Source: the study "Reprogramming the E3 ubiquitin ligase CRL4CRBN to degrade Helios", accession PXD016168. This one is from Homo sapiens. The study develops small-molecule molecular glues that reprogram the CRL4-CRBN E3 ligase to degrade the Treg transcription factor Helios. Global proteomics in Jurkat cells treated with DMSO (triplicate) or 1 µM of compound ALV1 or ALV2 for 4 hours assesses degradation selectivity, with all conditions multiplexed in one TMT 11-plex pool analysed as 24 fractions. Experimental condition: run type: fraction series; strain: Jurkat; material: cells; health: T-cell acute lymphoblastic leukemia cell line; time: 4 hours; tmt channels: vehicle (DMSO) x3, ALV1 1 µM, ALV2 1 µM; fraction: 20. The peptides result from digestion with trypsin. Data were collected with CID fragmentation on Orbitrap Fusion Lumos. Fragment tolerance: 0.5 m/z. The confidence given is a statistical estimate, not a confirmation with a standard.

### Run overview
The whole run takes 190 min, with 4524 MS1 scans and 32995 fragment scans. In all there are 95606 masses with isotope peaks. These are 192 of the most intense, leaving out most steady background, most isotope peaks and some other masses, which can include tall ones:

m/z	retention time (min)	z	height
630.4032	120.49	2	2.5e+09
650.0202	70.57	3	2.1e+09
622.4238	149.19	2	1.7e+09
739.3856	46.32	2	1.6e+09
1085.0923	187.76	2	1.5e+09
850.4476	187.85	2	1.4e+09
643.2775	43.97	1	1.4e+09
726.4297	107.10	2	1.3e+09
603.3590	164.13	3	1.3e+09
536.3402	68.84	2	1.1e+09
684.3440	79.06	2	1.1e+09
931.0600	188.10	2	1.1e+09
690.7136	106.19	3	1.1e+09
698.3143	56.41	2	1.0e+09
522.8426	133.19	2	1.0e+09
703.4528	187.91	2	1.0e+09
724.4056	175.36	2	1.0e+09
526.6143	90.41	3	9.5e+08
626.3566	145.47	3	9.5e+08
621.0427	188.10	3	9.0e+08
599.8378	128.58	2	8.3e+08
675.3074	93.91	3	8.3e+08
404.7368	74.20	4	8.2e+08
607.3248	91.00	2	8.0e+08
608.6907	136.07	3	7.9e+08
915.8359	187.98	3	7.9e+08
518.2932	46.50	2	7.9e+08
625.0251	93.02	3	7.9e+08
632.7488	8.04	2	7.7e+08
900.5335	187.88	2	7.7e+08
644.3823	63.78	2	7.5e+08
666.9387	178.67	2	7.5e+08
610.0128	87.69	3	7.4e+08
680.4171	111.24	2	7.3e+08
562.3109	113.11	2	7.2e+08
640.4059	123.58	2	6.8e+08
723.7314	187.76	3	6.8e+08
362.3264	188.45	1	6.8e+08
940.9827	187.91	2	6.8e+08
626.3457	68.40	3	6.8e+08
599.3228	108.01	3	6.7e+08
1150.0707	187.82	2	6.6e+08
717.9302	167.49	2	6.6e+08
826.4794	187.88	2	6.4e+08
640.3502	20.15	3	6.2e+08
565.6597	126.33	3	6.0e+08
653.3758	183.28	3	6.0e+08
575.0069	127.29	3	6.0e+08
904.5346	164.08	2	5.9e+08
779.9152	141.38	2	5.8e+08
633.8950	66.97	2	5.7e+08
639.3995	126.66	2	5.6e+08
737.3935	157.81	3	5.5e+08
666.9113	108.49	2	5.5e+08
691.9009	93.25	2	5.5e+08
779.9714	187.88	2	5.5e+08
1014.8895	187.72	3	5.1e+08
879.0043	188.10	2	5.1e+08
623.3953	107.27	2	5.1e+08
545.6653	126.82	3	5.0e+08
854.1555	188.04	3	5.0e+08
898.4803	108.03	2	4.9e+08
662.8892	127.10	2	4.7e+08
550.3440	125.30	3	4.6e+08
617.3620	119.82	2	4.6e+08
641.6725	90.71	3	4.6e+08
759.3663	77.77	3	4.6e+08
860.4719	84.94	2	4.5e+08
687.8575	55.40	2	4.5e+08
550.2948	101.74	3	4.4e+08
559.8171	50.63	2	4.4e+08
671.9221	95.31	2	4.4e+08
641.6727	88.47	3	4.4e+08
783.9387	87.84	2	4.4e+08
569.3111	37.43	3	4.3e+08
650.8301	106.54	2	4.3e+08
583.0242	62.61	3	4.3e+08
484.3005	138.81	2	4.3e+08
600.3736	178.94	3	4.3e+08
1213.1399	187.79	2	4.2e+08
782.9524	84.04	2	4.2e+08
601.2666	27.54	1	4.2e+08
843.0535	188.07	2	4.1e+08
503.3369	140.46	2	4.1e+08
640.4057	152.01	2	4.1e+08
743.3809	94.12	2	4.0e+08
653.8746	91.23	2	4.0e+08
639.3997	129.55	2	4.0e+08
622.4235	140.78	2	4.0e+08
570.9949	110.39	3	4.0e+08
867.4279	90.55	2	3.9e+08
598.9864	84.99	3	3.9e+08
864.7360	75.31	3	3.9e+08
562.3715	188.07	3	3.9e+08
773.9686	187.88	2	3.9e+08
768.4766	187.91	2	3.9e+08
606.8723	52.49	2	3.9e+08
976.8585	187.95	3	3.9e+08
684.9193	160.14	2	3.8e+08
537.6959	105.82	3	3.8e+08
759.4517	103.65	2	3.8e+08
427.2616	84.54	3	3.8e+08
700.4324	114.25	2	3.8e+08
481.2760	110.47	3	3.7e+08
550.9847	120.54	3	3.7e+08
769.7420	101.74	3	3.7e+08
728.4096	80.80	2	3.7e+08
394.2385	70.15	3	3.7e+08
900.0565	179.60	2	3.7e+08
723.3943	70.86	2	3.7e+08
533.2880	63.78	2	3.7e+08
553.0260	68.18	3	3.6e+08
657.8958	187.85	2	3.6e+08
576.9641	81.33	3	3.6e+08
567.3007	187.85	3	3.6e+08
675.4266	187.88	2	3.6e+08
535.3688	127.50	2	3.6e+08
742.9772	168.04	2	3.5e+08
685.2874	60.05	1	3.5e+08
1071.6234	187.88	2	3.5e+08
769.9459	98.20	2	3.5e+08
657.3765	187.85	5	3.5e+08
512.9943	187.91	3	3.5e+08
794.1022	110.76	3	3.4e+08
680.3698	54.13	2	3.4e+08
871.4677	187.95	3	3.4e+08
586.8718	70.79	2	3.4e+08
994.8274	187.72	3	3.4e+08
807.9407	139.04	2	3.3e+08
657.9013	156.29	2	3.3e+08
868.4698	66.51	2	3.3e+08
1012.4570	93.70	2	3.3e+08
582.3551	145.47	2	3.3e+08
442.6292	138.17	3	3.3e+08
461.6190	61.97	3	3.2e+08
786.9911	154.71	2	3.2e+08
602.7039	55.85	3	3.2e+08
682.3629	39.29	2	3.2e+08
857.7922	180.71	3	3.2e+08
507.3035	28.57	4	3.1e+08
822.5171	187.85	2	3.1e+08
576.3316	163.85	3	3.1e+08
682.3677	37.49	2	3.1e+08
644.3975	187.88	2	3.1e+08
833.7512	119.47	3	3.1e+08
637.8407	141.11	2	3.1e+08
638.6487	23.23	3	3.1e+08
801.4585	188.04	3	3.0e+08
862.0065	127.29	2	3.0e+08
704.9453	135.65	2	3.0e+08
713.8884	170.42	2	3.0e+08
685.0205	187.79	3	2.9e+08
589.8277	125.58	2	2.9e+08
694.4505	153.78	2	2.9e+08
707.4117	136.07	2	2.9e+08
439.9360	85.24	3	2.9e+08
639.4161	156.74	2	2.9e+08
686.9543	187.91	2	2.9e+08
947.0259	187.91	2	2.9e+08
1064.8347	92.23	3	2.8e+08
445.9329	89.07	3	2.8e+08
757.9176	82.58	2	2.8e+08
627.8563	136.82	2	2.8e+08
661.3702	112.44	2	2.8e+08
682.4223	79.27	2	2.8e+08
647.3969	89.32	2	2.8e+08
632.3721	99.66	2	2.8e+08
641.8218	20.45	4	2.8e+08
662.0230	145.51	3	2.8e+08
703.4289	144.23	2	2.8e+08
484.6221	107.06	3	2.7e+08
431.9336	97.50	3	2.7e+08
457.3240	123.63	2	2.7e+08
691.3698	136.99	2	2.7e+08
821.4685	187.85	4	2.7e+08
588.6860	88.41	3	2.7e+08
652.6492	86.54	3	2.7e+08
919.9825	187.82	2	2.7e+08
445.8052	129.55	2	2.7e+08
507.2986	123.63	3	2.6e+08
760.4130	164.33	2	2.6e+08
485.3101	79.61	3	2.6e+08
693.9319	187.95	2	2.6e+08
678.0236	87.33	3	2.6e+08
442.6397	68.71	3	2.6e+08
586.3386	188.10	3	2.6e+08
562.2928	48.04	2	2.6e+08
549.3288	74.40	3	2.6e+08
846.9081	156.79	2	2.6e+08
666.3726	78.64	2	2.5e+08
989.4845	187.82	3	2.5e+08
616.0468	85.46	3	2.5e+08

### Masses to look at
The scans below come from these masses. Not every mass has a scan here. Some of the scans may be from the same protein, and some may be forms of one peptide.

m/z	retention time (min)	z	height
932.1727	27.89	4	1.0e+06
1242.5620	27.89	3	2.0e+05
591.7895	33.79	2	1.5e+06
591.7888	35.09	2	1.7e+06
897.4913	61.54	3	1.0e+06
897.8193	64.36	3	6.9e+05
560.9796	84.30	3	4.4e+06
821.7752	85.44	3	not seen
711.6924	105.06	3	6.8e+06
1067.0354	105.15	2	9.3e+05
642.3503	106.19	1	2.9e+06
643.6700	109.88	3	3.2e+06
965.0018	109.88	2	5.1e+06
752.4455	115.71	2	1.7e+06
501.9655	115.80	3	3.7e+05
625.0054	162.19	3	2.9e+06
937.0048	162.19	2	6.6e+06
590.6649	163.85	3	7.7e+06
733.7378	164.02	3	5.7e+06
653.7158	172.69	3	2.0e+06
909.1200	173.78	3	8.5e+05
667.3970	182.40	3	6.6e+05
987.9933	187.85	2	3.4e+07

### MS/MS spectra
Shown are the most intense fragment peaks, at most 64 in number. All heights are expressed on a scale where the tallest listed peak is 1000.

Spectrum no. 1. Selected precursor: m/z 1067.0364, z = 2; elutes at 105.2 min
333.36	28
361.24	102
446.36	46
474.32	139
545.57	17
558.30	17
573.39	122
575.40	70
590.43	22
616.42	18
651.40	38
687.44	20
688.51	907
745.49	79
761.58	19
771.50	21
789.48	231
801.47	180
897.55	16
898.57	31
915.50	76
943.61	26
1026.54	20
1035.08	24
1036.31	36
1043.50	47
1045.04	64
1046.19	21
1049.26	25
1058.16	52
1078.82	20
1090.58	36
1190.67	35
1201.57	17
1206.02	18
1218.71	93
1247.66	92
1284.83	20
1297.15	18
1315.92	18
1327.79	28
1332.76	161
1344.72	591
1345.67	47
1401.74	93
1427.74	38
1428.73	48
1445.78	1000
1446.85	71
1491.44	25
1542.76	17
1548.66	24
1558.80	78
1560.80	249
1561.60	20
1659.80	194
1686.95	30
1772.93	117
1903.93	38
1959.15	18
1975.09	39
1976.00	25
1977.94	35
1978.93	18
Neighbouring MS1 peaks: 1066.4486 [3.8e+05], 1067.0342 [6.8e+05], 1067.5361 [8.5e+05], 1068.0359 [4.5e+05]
Fragment assignments:
| m/z | ion |
|---|---|
| 1445.78 | y14 |
| 688.51 | b4 |
| 1344.72 | y13 |
| 1560.80 | y15 |
| 789.48 | b5 |
| 1659.80 | y16 |
| 801.47 | y8 |
| 1332.76 | b10 |
| 474.32 | b2 |
| 573.39 | b3 |
| 1772.93 | y17 |
| 361.24 | b1 |
| 1401.74 | a11 |
| 1218.71 | b9 |
| 1247.66 | y12 |
| 1558.80 | b12 |
| 1446.85 | y14 isotope |
| 575.40 | y6 |
| 1058.16 | precursor-H2O^2 |
| 1428.73 | y14-NH3 |
| 1345.67 | y13 isotope |
| 1043.50 | y10 |
| 446.36 | a2 |
| 1427.74 | y14-H2O |
| 1090.58 | b8 |
| 898.57 | y9-NH3 |
| 1686.95 | b13 |
| 1327.79 | y13-NH3 |
| 943.61 | b7 |
| 771.50 | b5-H2O |
| 687.44 | y7-NH3 |
| 1026.54 | y10-NH3 |
| 558.30 | y6-NH3 |
| 1542.76 | y15-H2O |
| 897.55 | y9-H2O |
Ranked matches:
1. [TMT6plex]-MIVDTPGFQNPEQGGSAR (99%)

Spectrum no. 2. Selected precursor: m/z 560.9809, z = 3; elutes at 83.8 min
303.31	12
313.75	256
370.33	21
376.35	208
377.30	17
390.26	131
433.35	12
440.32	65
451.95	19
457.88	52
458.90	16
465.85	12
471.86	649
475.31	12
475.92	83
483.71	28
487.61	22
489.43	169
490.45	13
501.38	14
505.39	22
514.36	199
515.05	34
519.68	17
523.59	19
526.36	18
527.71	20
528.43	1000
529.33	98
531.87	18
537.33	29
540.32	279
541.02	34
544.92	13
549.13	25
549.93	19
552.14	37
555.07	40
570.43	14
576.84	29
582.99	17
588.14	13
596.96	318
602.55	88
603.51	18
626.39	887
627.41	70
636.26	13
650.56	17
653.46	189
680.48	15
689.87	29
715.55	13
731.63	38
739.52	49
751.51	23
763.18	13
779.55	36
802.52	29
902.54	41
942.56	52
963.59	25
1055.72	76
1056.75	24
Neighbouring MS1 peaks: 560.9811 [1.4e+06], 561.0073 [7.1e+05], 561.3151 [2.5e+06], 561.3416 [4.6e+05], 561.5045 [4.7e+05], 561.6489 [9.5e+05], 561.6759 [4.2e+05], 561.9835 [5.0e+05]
Fragment assignments:
| m/z | ion |
|---|---|
| 528.43 | b7^2 |
| 626.39 | y5 |
| 471.86 | b6^2 |
| 313.75 | y5^2 |
| 390.26 | b5^2 |
| 529.33 | y4 |
| 1055.72 | b7 |
| 627.41 | y5 isotope |
| 942.56 | b6 |
| 739.52 | y6 |
| 902.54 | y7 |
| 779.55 | b5 |
| 576.84 | b8^2 |
| 537.33 | b3 |
| 689.87 | b10^2 |
| 1056.75 | b7 isotope |
| 751.51 | a5 |
| 370.33 | y6^2 |
Ranked matches:
1. [TMT6plex]-HLGLEYLPPEQR (99%)

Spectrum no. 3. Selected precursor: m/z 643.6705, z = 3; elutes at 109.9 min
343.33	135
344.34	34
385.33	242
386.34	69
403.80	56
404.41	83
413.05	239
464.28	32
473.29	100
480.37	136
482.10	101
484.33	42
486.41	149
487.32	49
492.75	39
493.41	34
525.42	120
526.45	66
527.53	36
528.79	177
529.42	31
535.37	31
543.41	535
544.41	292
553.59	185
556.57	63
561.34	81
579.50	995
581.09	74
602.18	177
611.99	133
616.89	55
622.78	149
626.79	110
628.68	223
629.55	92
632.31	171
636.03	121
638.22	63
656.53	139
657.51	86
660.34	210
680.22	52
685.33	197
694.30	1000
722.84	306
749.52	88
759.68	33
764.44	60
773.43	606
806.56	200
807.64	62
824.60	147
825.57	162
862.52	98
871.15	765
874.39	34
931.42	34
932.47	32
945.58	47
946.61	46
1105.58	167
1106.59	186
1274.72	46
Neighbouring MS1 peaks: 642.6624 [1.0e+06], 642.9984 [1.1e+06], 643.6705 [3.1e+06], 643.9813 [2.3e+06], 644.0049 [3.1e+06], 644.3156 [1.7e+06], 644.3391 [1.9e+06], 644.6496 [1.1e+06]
Fragment assignments:
| m/z | ion |
|---|---|
| 694.30 | b11^2 |
| 543.41 | y5 |
| 722.84 | b12^2 |
| 385.33 | y3 |
| 413.05 | y8^2 |
| 806.56 | y8-H2O |
| 553.59 | b8^2 |
| 602.18 | b9^2 |
| 1105.58 | b8 |
| 486.41 | y4 |
| 824.60 | y8 |
| 656.53 | y6 |
| 343.33 | b1 |
| 525.42 | y5-H2O |
| 473.29 | b7^2 |
| 386.34 | y3 isotope |
| 807.64 | y8-H2O isotope |
| 403.80 | y8-H2O^2 |
| 487.32 | y4 isotope |
| 945.58 | b7 |
| 492.75 | y9^2 |
Ranked matches:
1. [TMT6plex]-LPSTSDDC[Carbamidomethyl]PAIGTPLR (99%)

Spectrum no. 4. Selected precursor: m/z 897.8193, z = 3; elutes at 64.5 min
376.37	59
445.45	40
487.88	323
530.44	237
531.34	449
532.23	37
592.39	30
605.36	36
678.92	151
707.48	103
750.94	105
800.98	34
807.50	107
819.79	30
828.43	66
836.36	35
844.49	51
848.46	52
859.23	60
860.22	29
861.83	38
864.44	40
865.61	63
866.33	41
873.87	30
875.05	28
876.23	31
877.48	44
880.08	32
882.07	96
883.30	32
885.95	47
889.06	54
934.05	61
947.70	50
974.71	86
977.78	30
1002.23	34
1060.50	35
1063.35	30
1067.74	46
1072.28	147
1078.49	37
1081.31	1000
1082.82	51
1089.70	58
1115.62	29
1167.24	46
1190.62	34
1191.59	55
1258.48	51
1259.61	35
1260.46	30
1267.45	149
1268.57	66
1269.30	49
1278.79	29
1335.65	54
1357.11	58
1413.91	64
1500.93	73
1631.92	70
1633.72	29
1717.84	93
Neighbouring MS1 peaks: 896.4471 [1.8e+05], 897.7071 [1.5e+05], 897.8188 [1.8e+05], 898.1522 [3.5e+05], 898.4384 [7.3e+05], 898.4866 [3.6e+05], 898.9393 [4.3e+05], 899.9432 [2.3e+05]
Fragment assignments:
| m/z | ion |
|---|---|
| 1081.31 | y18^2 |
| 531.34 | b3 |
| 487.88 | y5^2 |
| 530.44 | y3 |
| 678.92 | y9^2 |
| 1072.28 | y18-H2O^2 |
| 807.50 | y12^2 |
| 750.94 | y11^2 |
| 707.48 | y10^2 |
| 1717.84 | b16 |
| 974.71 | y5 |
| 1500.93 | y11 |
| 1413.91 | y10 |
| 376.37 | y1 |
| 1089.70 | y6 |
| 1191.59 | b10 |
| 1335.65 | b12 |
| 1167.24 | y20^2 |
| 1078.49 | b9 |
| 532.23 | b3 isotope |
| 1060.50 | b9-H2O |
| 1002.23 | y16^2 |
| 1278.79 | b11 |
Ranked matches:
1. [TMT6plex]-EGN[Deamidated]GTSNSTLSGPGLDSK[TMT6plex]PGK[TMT6plex] (95%)

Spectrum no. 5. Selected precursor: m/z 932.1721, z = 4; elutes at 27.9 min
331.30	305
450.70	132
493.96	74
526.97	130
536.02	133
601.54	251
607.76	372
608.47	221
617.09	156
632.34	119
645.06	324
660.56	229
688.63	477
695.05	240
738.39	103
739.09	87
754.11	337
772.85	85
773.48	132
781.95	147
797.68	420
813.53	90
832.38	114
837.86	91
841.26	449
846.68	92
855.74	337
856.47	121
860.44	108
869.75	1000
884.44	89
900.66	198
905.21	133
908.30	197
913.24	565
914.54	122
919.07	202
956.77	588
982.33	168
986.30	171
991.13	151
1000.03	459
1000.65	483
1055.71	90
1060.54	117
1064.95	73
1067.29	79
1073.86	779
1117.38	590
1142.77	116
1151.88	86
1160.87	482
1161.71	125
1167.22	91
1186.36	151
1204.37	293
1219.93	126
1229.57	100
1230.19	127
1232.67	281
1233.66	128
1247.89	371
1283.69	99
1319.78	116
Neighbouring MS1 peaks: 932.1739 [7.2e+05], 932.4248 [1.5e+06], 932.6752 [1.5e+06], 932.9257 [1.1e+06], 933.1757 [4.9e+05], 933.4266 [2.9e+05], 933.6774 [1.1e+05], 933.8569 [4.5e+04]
Fragment assignments:
| m/z | ion |
|---|---|
| 869.75 | y15^2 |
| 1073.86 | y19^2 |
| 1117.38 | y20^2 |
| 956.77 | y17^2 |
| 913.24 | y16^2 |
| 1160.87 | y21^2 |
| 688.63 | y11^2 |
| 1000.03 | y18^2 |
| 841.26 | y14^2 |
| 797.68 | y13^2 |
| 607.76 | y4 |
| 1247.89 | y23^2 |
| 754.11 | y12^2 |
| 645.06 | y10^2 |
| 331.30 | b1 |
| 1204.37 | y22^2 |
| 1232.67 | b10 |
| 601.54 | y9^2 |
| 900.66 | b7 |
| 908.30 | b16^2 |
| 1233.66 | b10 isotope |
| 1219.93 | b23^2 |
| 1060.54 | b8 |
| 1319.78 | b11 |
| 832.38 | y23^3 |
| 1167.22 | b22-H2O^2 |
| 813.53 | b6 |
| 1067.29 | b20^2 |
| 493.96 | y7^2 |
Ranked matches:
1. [TMT6plex]-TPPSSNSC[Carbamidomethyl]TASSSSFSSSGSSMSSSQNQHGSSK[TMT6plex] (99%)

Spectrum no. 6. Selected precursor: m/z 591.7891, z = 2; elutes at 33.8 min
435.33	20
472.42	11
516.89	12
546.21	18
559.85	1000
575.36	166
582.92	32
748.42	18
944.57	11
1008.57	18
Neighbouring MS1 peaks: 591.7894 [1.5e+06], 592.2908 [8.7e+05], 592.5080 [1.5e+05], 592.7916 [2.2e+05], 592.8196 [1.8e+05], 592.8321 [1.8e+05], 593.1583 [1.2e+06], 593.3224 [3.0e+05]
Fragment assignments:
| m/z | ion |
|---|---|
| 582.92 | precursor-H2O^2 |
| 435.33 | y3 |
| 1008.57 | b6 |
| 748.42 | b4 |
| 472.42 | b2 |
Ranked matches:
1. [TMT6plex]-LEM[Oxidation]EMER (90%)

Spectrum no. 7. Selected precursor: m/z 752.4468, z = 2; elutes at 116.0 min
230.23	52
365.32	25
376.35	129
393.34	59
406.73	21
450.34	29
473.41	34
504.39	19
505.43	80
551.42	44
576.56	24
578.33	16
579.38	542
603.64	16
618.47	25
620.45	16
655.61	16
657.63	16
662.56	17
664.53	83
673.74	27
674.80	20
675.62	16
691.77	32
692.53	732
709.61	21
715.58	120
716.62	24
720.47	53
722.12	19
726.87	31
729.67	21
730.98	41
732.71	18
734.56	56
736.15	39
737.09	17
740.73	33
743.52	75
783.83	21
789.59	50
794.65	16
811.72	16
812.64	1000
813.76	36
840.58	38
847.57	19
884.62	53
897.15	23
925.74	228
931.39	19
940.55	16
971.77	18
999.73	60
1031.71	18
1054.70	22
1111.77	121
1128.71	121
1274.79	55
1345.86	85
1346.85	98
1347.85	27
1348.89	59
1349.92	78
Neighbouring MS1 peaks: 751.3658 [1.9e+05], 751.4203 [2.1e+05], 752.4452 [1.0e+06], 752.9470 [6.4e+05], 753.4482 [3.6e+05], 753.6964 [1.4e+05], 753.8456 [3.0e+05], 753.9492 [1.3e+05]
Fragment assignments:
| m/z | ion |
|---|---|
| 812.64 | y5 |
| 692.53 | b4 |
| 579.38 | b3 |
| 925.74 | y6 |
| 376.35 | y1 |
| 1111.77 | y8 |
| 1128.71 | b8 |
| 715.58 | y4 |
| 664.53 | a4 |
| 505.43 | y2 |
| 743.52 | precursor-H2O^2 |
| 999.73 | b7 |
| 393.34 | b1 |
| 789.59 | b5 |
| 551.42 | a3 |
| 813.76 | y5 isotope |
| 450.34 | b2 |
| 365.32 | a1 |
| 618.47 | y3 |
| 716.62 | y4 isotope |
| 1054.70 | y7 |
| 794.65 | y5-H2O |
Ranked matches:
1. [TMT6plex]-YGELPPIEK[TMT6plex] (99%)

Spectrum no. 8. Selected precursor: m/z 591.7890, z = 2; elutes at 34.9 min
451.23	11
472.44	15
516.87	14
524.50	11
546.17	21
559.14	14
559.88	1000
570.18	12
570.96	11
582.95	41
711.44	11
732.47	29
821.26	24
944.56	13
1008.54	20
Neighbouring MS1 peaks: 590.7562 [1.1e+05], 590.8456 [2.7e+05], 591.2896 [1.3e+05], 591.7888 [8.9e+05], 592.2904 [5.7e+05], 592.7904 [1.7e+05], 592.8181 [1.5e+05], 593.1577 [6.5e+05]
Fragment assignments:
| m/z | ion |
|---|---|
| 582.95 | precursor-H2O^2 |
| 732.47 | b4 |
| 1008.54 | b6 |
| 451.23 | y3 |
Ranked matches:
1. [TMT6plex]-LEMEM[Oxidation]ER (85%)

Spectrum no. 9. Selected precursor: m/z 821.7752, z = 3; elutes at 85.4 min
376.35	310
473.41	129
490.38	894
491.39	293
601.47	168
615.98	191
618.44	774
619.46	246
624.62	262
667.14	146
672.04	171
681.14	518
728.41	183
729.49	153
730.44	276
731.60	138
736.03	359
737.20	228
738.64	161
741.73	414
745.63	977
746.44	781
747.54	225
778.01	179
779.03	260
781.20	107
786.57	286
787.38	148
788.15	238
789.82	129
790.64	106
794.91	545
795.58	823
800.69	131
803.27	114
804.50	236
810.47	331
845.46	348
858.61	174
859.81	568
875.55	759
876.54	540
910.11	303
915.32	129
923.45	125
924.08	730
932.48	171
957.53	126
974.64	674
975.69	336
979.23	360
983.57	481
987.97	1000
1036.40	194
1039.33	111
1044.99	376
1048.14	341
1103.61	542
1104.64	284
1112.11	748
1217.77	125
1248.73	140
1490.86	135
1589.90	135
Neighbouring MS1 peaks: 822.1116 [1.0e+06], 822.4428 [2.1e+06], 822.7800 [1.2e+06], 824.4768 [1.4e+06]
Fragment assignments:
| m/z | ion |
|---|---|
| 987.97 | b14^2 |
| 745.63 | b10^2 |
| 490.38 | y2 |
| 618.44 | y3 |
| 875.55 | y5 |
| 974.64 | y6 |
| 859.81 | b12^2 |
| 794.91 | b11^2 |
| 1103.61 | y7 |
| 876.54 | y5 isotope |
| 681.14 | b9^2 |
| 741.73 | y14^3 |
| 1044.99 | b15^2 |
| 845.46 | y10^2 |
| 975.69 | y6 isotope |
| 376.35 | y1 |
| 491.39 | y2 isotope |
| 1104.64 | y7 isotope |
| 624.62 | b8^2 |
| 619.46 | y3 isotope |
| 728.41 | y4-H2O |
| 858.61 | y5-NH3 |
| 672.04 | b9-H2O^2 |
| 473.41 | y2-NH3 |
| 957.53 | y6-NH3 |
| 923.45 | b13^2 |
Ranked matches:
1. LQQEFEDK[TMT6plex]LEVEQQNK[TMT6plex] (99%)

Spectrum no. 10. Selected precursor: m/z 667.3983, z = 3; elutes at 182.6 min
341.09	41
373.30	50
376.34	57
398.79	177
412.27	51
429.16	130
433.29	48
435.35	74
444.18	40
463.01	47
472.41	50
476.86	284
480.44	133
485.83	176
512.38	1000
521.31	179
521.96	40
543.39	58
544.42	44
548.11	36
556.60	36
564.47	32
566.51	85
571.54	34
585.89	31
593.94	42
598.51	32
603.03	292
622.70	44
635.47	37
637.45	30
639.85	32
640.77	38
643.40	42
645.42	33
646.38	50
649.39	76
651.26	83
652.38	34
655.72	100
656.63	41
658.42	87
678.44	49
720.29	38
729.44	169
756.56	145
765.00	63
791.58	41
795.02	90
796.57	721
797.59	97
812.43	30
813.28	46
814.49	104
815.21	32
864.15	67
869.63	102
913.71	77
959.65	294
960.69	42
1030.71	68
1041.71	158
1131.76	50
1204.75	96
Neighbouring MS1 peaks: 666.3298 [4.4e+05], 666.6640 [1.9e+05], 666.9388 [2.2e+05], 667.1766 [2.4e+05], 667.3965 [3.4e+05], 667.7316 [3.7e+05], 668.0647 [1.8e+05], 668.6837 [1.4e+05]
Fragment assignments:
| m/z | ion |
|---|---|
| 512.38 | b8-H2O^2 |
| 796.57 | y7 |
| 959.65 | y8 |
| 603.03 | b9^2 |
| 521.31 | b8^2 |
| 398.79 | y7^2 |
| 485.83 | b7^2 |
| 1041.71 | b8 |
| 756.56 | b5 |
| 480.44 | y8^2 |
| 814.49 | b13^2 |
| 869.63 | b6 |
| 797.59 | y7 isotope |
| 1204.75 | b9 |
| 566.51 | y10^2 |
| 651.26 | b10^2 |
| 913.71 | b15^2 |
| 1030.71 | y9 |
| 864.15 | b14^2 |
| 765.00 | b12^2 |
| 373.30 | y3 |
| 472.41 | y4 |
| 1131.76 | y10 |
| 960.69 | y8 isotope |
| 593.94 | b9-H2O^2 |
| 643.40 | b4 |
| 571.54 | y5 |
Ranked matches:
1. [TMT6plex]-INGELITAYPQVVVVR (99%)

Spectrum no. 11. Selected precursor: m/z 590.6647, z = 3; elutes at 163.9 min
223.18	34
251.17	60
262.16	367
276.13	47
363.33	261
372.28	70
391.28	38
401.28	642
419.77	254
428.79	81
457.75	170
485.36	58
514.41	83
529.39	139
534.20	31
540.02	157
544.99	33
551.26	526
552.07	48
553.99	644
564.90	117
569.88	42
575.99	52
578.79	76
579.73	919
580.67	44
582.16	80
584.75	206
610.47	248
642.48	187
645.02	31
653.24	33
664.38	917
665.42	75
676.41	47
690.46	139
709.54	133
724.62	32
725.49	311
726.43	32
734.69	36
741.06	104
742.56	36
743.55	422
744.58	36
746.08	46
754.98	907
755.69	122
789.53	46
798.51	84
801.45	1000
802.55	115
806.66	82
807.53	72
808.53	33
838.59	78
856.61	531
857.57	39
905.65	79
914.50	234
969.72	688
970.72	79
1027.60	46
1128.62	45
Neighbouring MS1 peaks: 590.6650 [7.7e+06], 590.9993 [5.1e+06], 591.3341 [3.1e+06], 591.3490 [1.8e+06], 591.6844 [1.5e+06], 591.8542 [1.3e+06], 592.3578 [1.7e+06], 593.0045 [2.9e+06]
Fragment assignments:
| m/z | ion |
|---|---|
| 801.45 | y6 |
| 664.38 | y5 |
| 754.98 | b11^2 |
| 969.72 | b7 |
| 553.99 | b8^2 |
| 401.28 | y6^2 |
| 856.61 | b6 |
| 551.26 | y4 |
| 743.55 | b5 |
| 262.16 | y2 |
| 725.49 | b5-H2O |
| 419.77 | b6-H2O^2 |
| 610.47 | b9^2 |
| 914.50 | y7 |
| 584.75 | precursor-H2O^3 |
| 642.48 | b4 |
| 457.75 | y7^2 |
| 690.46 | b10^2 |
| 529.39 | b3 |
| 564.90 | y9^2 |
| 802.55 | y6 isotope |
| 798.51 | b12^2 |
| 514.41 | y8^2 |
| 428.79 | b6^2 |
| 970.72 | b7 isotope |
| 838.59 | b6-H2O |
| 665.42 | y5 isotope |
| 485.36 | b7^2 |
| 552.07 | y4 isotope |
| 1027.60 | y8 |
| 746.08 | b11-H2O^2 |
| 789.53 | b12-H2O^2 |
| 1128.62 | y9 |
| 857.57 | b6 isotope |
| 391.28 | y3 |
| 742.56 | y12^2 |
| 744.58 | b5 isotope |
| 544.99 | b8-H2O^2 |
| 726.43 | b5-H2O isotope |
Ranked matches:
1. [TMT6plex]-GELITLLHLC[Carbamidomethyl]ESR (99%)

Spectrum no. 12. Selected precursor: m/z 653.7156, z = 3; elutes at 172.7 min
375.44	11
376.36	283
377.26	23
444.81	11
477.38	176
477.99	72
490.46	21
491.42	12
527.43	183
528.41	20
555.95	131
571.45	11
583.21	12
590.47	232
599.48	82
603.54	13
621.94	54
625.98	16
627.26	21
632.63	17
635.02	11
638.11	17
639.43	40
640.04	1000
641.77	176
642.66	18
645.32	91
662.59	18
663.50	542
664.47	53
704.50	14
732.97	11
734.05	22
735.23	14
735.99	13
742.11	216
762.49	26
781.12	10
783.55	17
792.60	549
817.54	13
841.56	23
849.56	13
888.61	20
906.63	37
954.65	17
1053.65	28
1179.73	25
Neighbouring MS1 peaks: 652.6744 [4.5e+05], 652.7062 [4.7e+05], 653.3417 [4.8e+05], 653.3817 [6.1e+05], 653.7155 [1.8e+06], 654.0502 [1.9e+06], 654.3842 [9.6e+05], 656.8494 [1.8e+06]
Fragment assignments:
| m/z | ion |
|---|---|
| 640.04 | b11-H2O^2 |
| 792.60 | b13^2 |
| 663.50 | y3 |
| 376.36 | y1 |
| 590.47 | b10-H2O^2 |
| 742.11 | b12^2 |
| 527.43 | b8^2 |
| 477.38 | y2 |
| 555.95 | b9^2 |
| 599.48 | b10^2 |
| 477.99 | b7^2 |
| 664.47 | y3 isotope |
| 906.63 | y6 |
| 1053.65 | b8 |
| 762.49 | y4 |
| 1179.73 | b10-H2O |
| 377.26 | y1 isotope |
| 841.56 | b6 |
| 954.65 | b7 |
Ranked matches:
1. [TMT6plex]-AVQPSELVGSVWTK[TMT6plex] (99%)

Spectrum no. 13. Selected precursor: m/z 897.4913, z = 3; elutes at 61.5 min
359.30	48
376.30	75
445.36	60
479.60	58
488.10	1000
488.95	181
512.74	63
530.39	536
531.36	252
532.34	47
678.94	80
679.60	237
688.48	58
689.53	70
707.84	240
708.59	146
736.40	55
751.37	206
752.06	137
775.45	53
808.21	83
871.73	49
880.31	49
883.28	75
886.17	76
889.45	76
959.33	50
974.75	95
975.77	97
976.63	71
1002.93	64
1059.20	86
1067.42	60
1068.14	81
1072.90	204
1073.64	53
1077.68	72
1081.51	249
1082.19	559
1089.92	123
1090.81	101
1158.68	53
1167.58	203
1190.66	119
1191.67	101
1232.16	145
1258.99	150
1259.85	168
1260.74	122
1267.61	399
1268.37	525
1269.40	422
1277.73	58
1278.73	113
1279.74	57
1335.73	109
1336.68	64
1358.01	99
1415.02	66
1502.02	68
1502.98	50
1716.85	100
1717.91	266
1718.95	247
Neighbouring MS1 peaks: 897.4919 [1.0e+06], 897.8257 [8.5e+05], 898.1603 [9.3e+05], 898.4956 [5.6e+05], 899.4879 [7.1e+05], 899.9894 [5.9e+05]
Relative to scan 4, the neutral mass is about 0.98 Da lighter. Recurring here: scan 4's y1, y5, y5^2, y6, y9^2 and y11^2.
Fragment assignments:
| m/z | ion |
|---|---|
| 488.10 | y5^2 |
| 530.39 | y3 or b3 |
| 1081.51 | y18^2 or b18^2 |
| 707.84 | y10^2 or b13-H2O^2 |
| 751.37 | y11^2 |
| 1259.85 | y8 |
| 1089.92 | y6 |
| 1260.74 | y8 isotope |
| 1190.66 | b10 |
| 1191.67 | b10 isotope |
| 1090.81 | y6 isotope |
| 1716.85 | b16 |
| 974.75 | y5 |
| 678.94 | y9^2 |
| 889.45 | b7 |
| 376.30 | y1 |
| 1077.68 | b9 |
| 445.36 | b7^2 |
| 1277.73 | b11 |
| 688.48 | b5 |
| 775.45 | b6 |
| 359.30 | b1 |
Ranked matches:
1. [TMT6plex]-EGNGTSNSTLSGPGLDSK[TMT6plex]PGK[TMT6plex] (99%)

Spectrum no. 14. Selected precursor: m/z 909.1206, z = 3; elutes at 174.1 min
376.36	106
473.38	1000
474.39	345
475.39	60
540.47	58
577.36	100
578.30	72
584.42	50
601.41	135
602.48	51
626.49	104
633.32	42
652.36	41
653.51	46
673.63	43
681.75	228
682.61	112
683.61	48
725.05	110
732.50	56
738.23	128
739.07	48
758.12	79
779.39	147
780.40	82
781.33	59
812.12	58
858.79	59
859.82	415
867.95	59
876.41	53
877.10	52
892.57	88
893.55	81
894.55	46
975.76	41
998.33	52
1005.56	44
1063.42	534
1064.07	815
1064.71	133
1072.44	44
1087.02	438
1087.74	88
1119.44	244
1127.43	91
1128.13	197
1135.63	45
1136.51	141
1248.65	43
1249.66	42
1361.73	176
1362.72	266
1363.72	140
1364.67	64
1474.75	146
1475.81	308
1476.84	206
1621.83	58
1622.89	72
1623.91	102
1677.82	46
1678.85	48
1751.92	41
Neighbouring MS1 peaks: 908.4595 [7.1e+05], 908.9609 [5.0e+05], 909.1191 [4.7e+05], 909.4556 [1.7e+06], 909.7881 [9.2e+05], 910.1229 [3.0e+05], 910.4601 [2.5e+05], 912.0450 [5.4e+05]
Fragment assignments:
| m/z | ion |
|---|---|
| 473.38 | y2 |
| 1063.42 | b16^2 |
| 474.39 | y2 isotope |
| 681.75 | b10^2 |
| 1361.73 | b10 |
| 1474.75 | b11 |
| 601.41 | y3 |
| 738.23 | b11^2 |
| 376.36 | y1 |
| 626.49 | y8^2 |
| 577.36 | b3 |
| 1127.43 | b17^2 |
| 1622.89 | b12 isotope |
| 1621.83 | b12 |
| 732.50 | y4 |
| 876.41 | b6 |
| 602.48 | y3 isotope |
| 584.42 | y3-NH3 |
| 1005.56 | b7 |
| 1248.65 | b9 |
| 1249.66 | b9 isotope |
Ranked matches:
1. [TMT6plex]-FAEPDSEENIIFEENMQPK[TMT6plex] (99%)

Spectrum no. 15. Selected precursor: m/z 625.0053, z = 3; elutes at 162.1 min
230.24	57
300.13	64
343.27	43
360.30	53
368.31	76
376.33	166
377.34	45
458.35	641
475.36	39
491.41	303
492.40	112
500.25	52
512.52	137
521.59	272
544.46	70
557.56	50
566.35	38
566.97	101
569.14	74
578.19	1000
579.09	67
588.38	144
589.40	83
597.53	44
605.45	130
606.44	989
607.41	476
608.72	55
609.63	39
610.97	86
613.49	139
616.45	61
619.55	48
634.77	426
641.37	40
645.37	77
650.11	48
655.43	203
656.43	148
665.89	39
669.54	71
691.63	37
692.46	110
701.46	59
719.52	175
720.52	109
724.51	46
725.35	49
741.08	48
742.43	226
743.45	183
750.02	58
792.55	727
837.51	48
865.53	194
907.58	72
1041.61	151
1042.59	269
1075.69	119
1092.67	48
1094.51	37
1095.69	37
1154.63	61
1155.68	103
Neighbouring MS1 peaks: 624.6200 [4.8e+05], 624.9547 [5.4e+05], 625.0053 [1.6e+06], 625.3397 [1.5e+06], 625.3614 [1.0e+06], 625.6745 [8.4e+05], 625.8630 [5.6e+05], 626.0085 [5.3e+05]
Fragment assignments:
| m/z | ion |
|---|---|
| 578.19 | b8^2 |
| 606.44 | y3 |
| 607.41 | y3 isotope |
| 634.77 | b9^2 |
| 491.41 | y2 |
| 521.59 | b7^2 |
| 742.43 | b4 |
| 655.43 | b3 |
| 719.52 | y4 |
| 376.33 | y1 |
| 1041.61 | b7 |
| 588.38 | y3-H2O |
| 512.52 | b7-H2O^2 |
| 492.40 | y2 isotope |
| 1154.63 | b8 |
| 701.46 | y4-H2O |
| 360.30 | y4^2 |
| 724.51 | b4-H2O |
| 377.34 | y1 isotope |
| 566.35 | y8^2 |
Ranked matches:
1. [TMT6plex]-YYVSPSDLLDDK[TMT6plex] (99%)

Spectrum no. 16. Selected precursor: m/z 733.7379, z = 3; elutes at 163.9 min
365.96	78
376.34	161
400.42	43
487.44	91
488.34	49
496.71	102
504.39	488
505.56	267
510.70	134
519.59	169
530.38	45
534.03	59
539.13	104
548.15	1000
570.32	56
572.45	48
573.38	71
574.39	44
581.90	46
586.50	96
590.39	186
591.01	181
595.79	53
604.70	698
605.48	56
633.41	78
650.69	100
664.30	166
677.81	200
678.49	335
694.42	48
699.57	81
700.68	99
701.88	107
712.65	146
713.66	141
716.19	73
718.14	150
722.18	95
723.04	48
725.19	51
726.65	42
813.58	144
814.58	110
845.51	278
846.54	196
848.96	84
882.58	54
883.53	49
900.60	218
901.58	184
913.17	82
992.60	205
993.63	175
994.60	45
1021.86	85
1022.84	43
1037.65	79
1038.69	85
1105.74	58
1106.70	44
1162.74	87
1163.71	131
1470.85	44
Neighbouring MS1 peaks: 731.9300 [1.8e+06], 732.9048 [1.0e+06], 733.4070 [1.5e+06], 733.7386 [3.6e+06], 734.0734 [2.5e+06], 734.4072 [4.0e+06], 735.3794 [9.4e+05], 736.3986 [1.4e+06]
Fragment assignments:
| m/z | ion |
|---|---|
| 548.15 | b8^2 |
| 604.70 | b9^2 |
| 504.39 | y2 |
| 845.51 | y5 |
| 900.60 | b6 |
| 992.60 | y6 |
| 677.81 | b10^2 |
| 519.59 | b7^2 |
| 376.34 | y1 |
| 813.58 | b5 |
| 650.69 | y9^2 |
| 586.50 | b3 |
| 487.44 | y2-NH3 |
| 1162.74 | y8 |
| 699.57 | b4 |
| 1037.65 | b7 |
| 633.41 | y3 |
| 365.96 | y4^2 |
| 1105.74 | y7 |
| 882.58 | b6-H2O |
| 581.90 | y8^2 |
| 1106.70 | y7 isotope |
| 400.42 | b2 |
Ranked matches:
1. [TMT6plex]-GLWLNSHGLFDPEQK[TMT6plex] (99%)

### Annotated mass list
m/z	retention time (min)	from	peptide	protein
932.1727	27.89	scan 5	[TMT6plex]-TPPSSNSC[Carbamidomethyl]TASSSSFSSSGSSMSSSQNQHGSSK[TMT6plex]	MED1
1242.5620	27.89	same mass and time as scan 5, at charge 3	[TMT6plex]-TPPSSNSC[Carbamidomethyl]TASSSSFSSSGSSMSSSQNQHGSSK[TMT6plex]	MED1
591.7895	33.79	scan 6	[TMT6plex]-LEM[Oxidation]EMER	MYO18A
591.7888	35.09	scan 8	[TMT6plex]-LEMEM[Oxidation]ER	MYO18A
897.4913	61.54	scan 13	[TMT6plex]-EGNGTSNSTLSGPGLDSK[TMT6plex]PGK[TMT6plex]	MED1
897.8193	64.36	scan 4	[TMT6plex]-EGN[Deamidated]GTSNSTLSGPGLDSK[TMT6plex]PGK[TMT6plex]	MED1
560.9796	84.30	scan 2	[TMT6plex]-HLGLEYLPPEQR	POLM
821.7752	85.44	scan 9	LQQEFEDK[TMT6plex]LEVEQQNK[TMT6plex]	MYO18A
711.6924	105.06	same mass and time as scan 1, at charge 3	[TMT6plex]-MIVDTPGFQNPEQGGSAR	MYO18A
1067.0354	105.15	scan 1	[TMT6plex]-MIVDTPGFQNPEQGGSAR	MYO18A
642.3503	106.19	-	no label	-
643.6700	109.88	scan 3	[TMT6plex]-LPSTSDDC[Carbamidomethyl]PAIGTPLR	MED1
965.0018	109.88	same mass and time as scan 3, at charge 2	[TMT6plex]-LPSTSDDC[Carbamidomethyl]PAIGTPLR	MED1
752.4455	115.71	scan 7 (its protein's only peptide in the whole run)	[TMT6plex]-YGELPPIEK[TMT6plex]	RERE (rests on one peptide)
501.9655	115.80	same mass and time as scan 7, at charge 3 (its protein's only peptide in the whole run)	[TMT6plex]-YGELPPIEK[TMT6plex]	RERE (rests on one peptide)
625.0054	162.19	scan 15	[TMT6plex]-YYVSPSDLLDDK[TMT6plex]	MED1
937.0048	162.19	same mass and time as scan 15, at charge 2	[TMT6plex]-YYVSPSDLLDDK[TMT6plex]	MED1
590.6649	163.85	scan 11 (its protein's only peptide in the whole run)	[TMT6plex]-GELITLLHLC[Carbamidomethyl]ESR	PTCD2 (rests on one peptide)
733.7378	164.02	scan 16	[TMT6plex]-GLWLNSHGLFDPEQK[TMT6plex]	POLM
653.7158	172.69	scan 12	[TMT6plex]-AVQPSELVGSVWTK[TMT6plex]	SOS1
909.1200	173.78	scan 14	[TMT6plex]-FAEPDSEENIIFEENMQPK[TMT6plex]	SOS1
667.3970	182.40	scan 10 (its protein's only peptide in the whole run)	[TMT6plex]-INGELITAYPQVVVVR	RIMKLB (rests on one peptide)
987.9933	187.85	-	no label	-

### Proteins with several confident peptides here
- Scans 1, 6, 8 and 9: 3 peptides of Unconventional myosin-XVIIIa (MYO18A, Q92614). These scans cover residues 786-803, 1389-1404 and 1575-1581 of its 2054 residues.
- Scans 2 and 16: 2 peptides of DNA-directed DNA/RNA polymerase mu (POLM, Q9NP87). These scans cover residues 453-467 and 481-492 of its 494 residues.
- Scans 3, 4, 5, 13 and 15: 4 peptides of Mediator of RNA polymerase II transcription subunit 1 (MED1, Q15648). These scans cover residues 224-235, 793-808, 974-994 and 1259-1291 of its 1581 residues.
- Scans 12 and 14: 2 peptides of Son of sevenless homolog 1 (SOS1, Q07889). These scans cover residues 577-595 and 798-811 of its 1333 residues.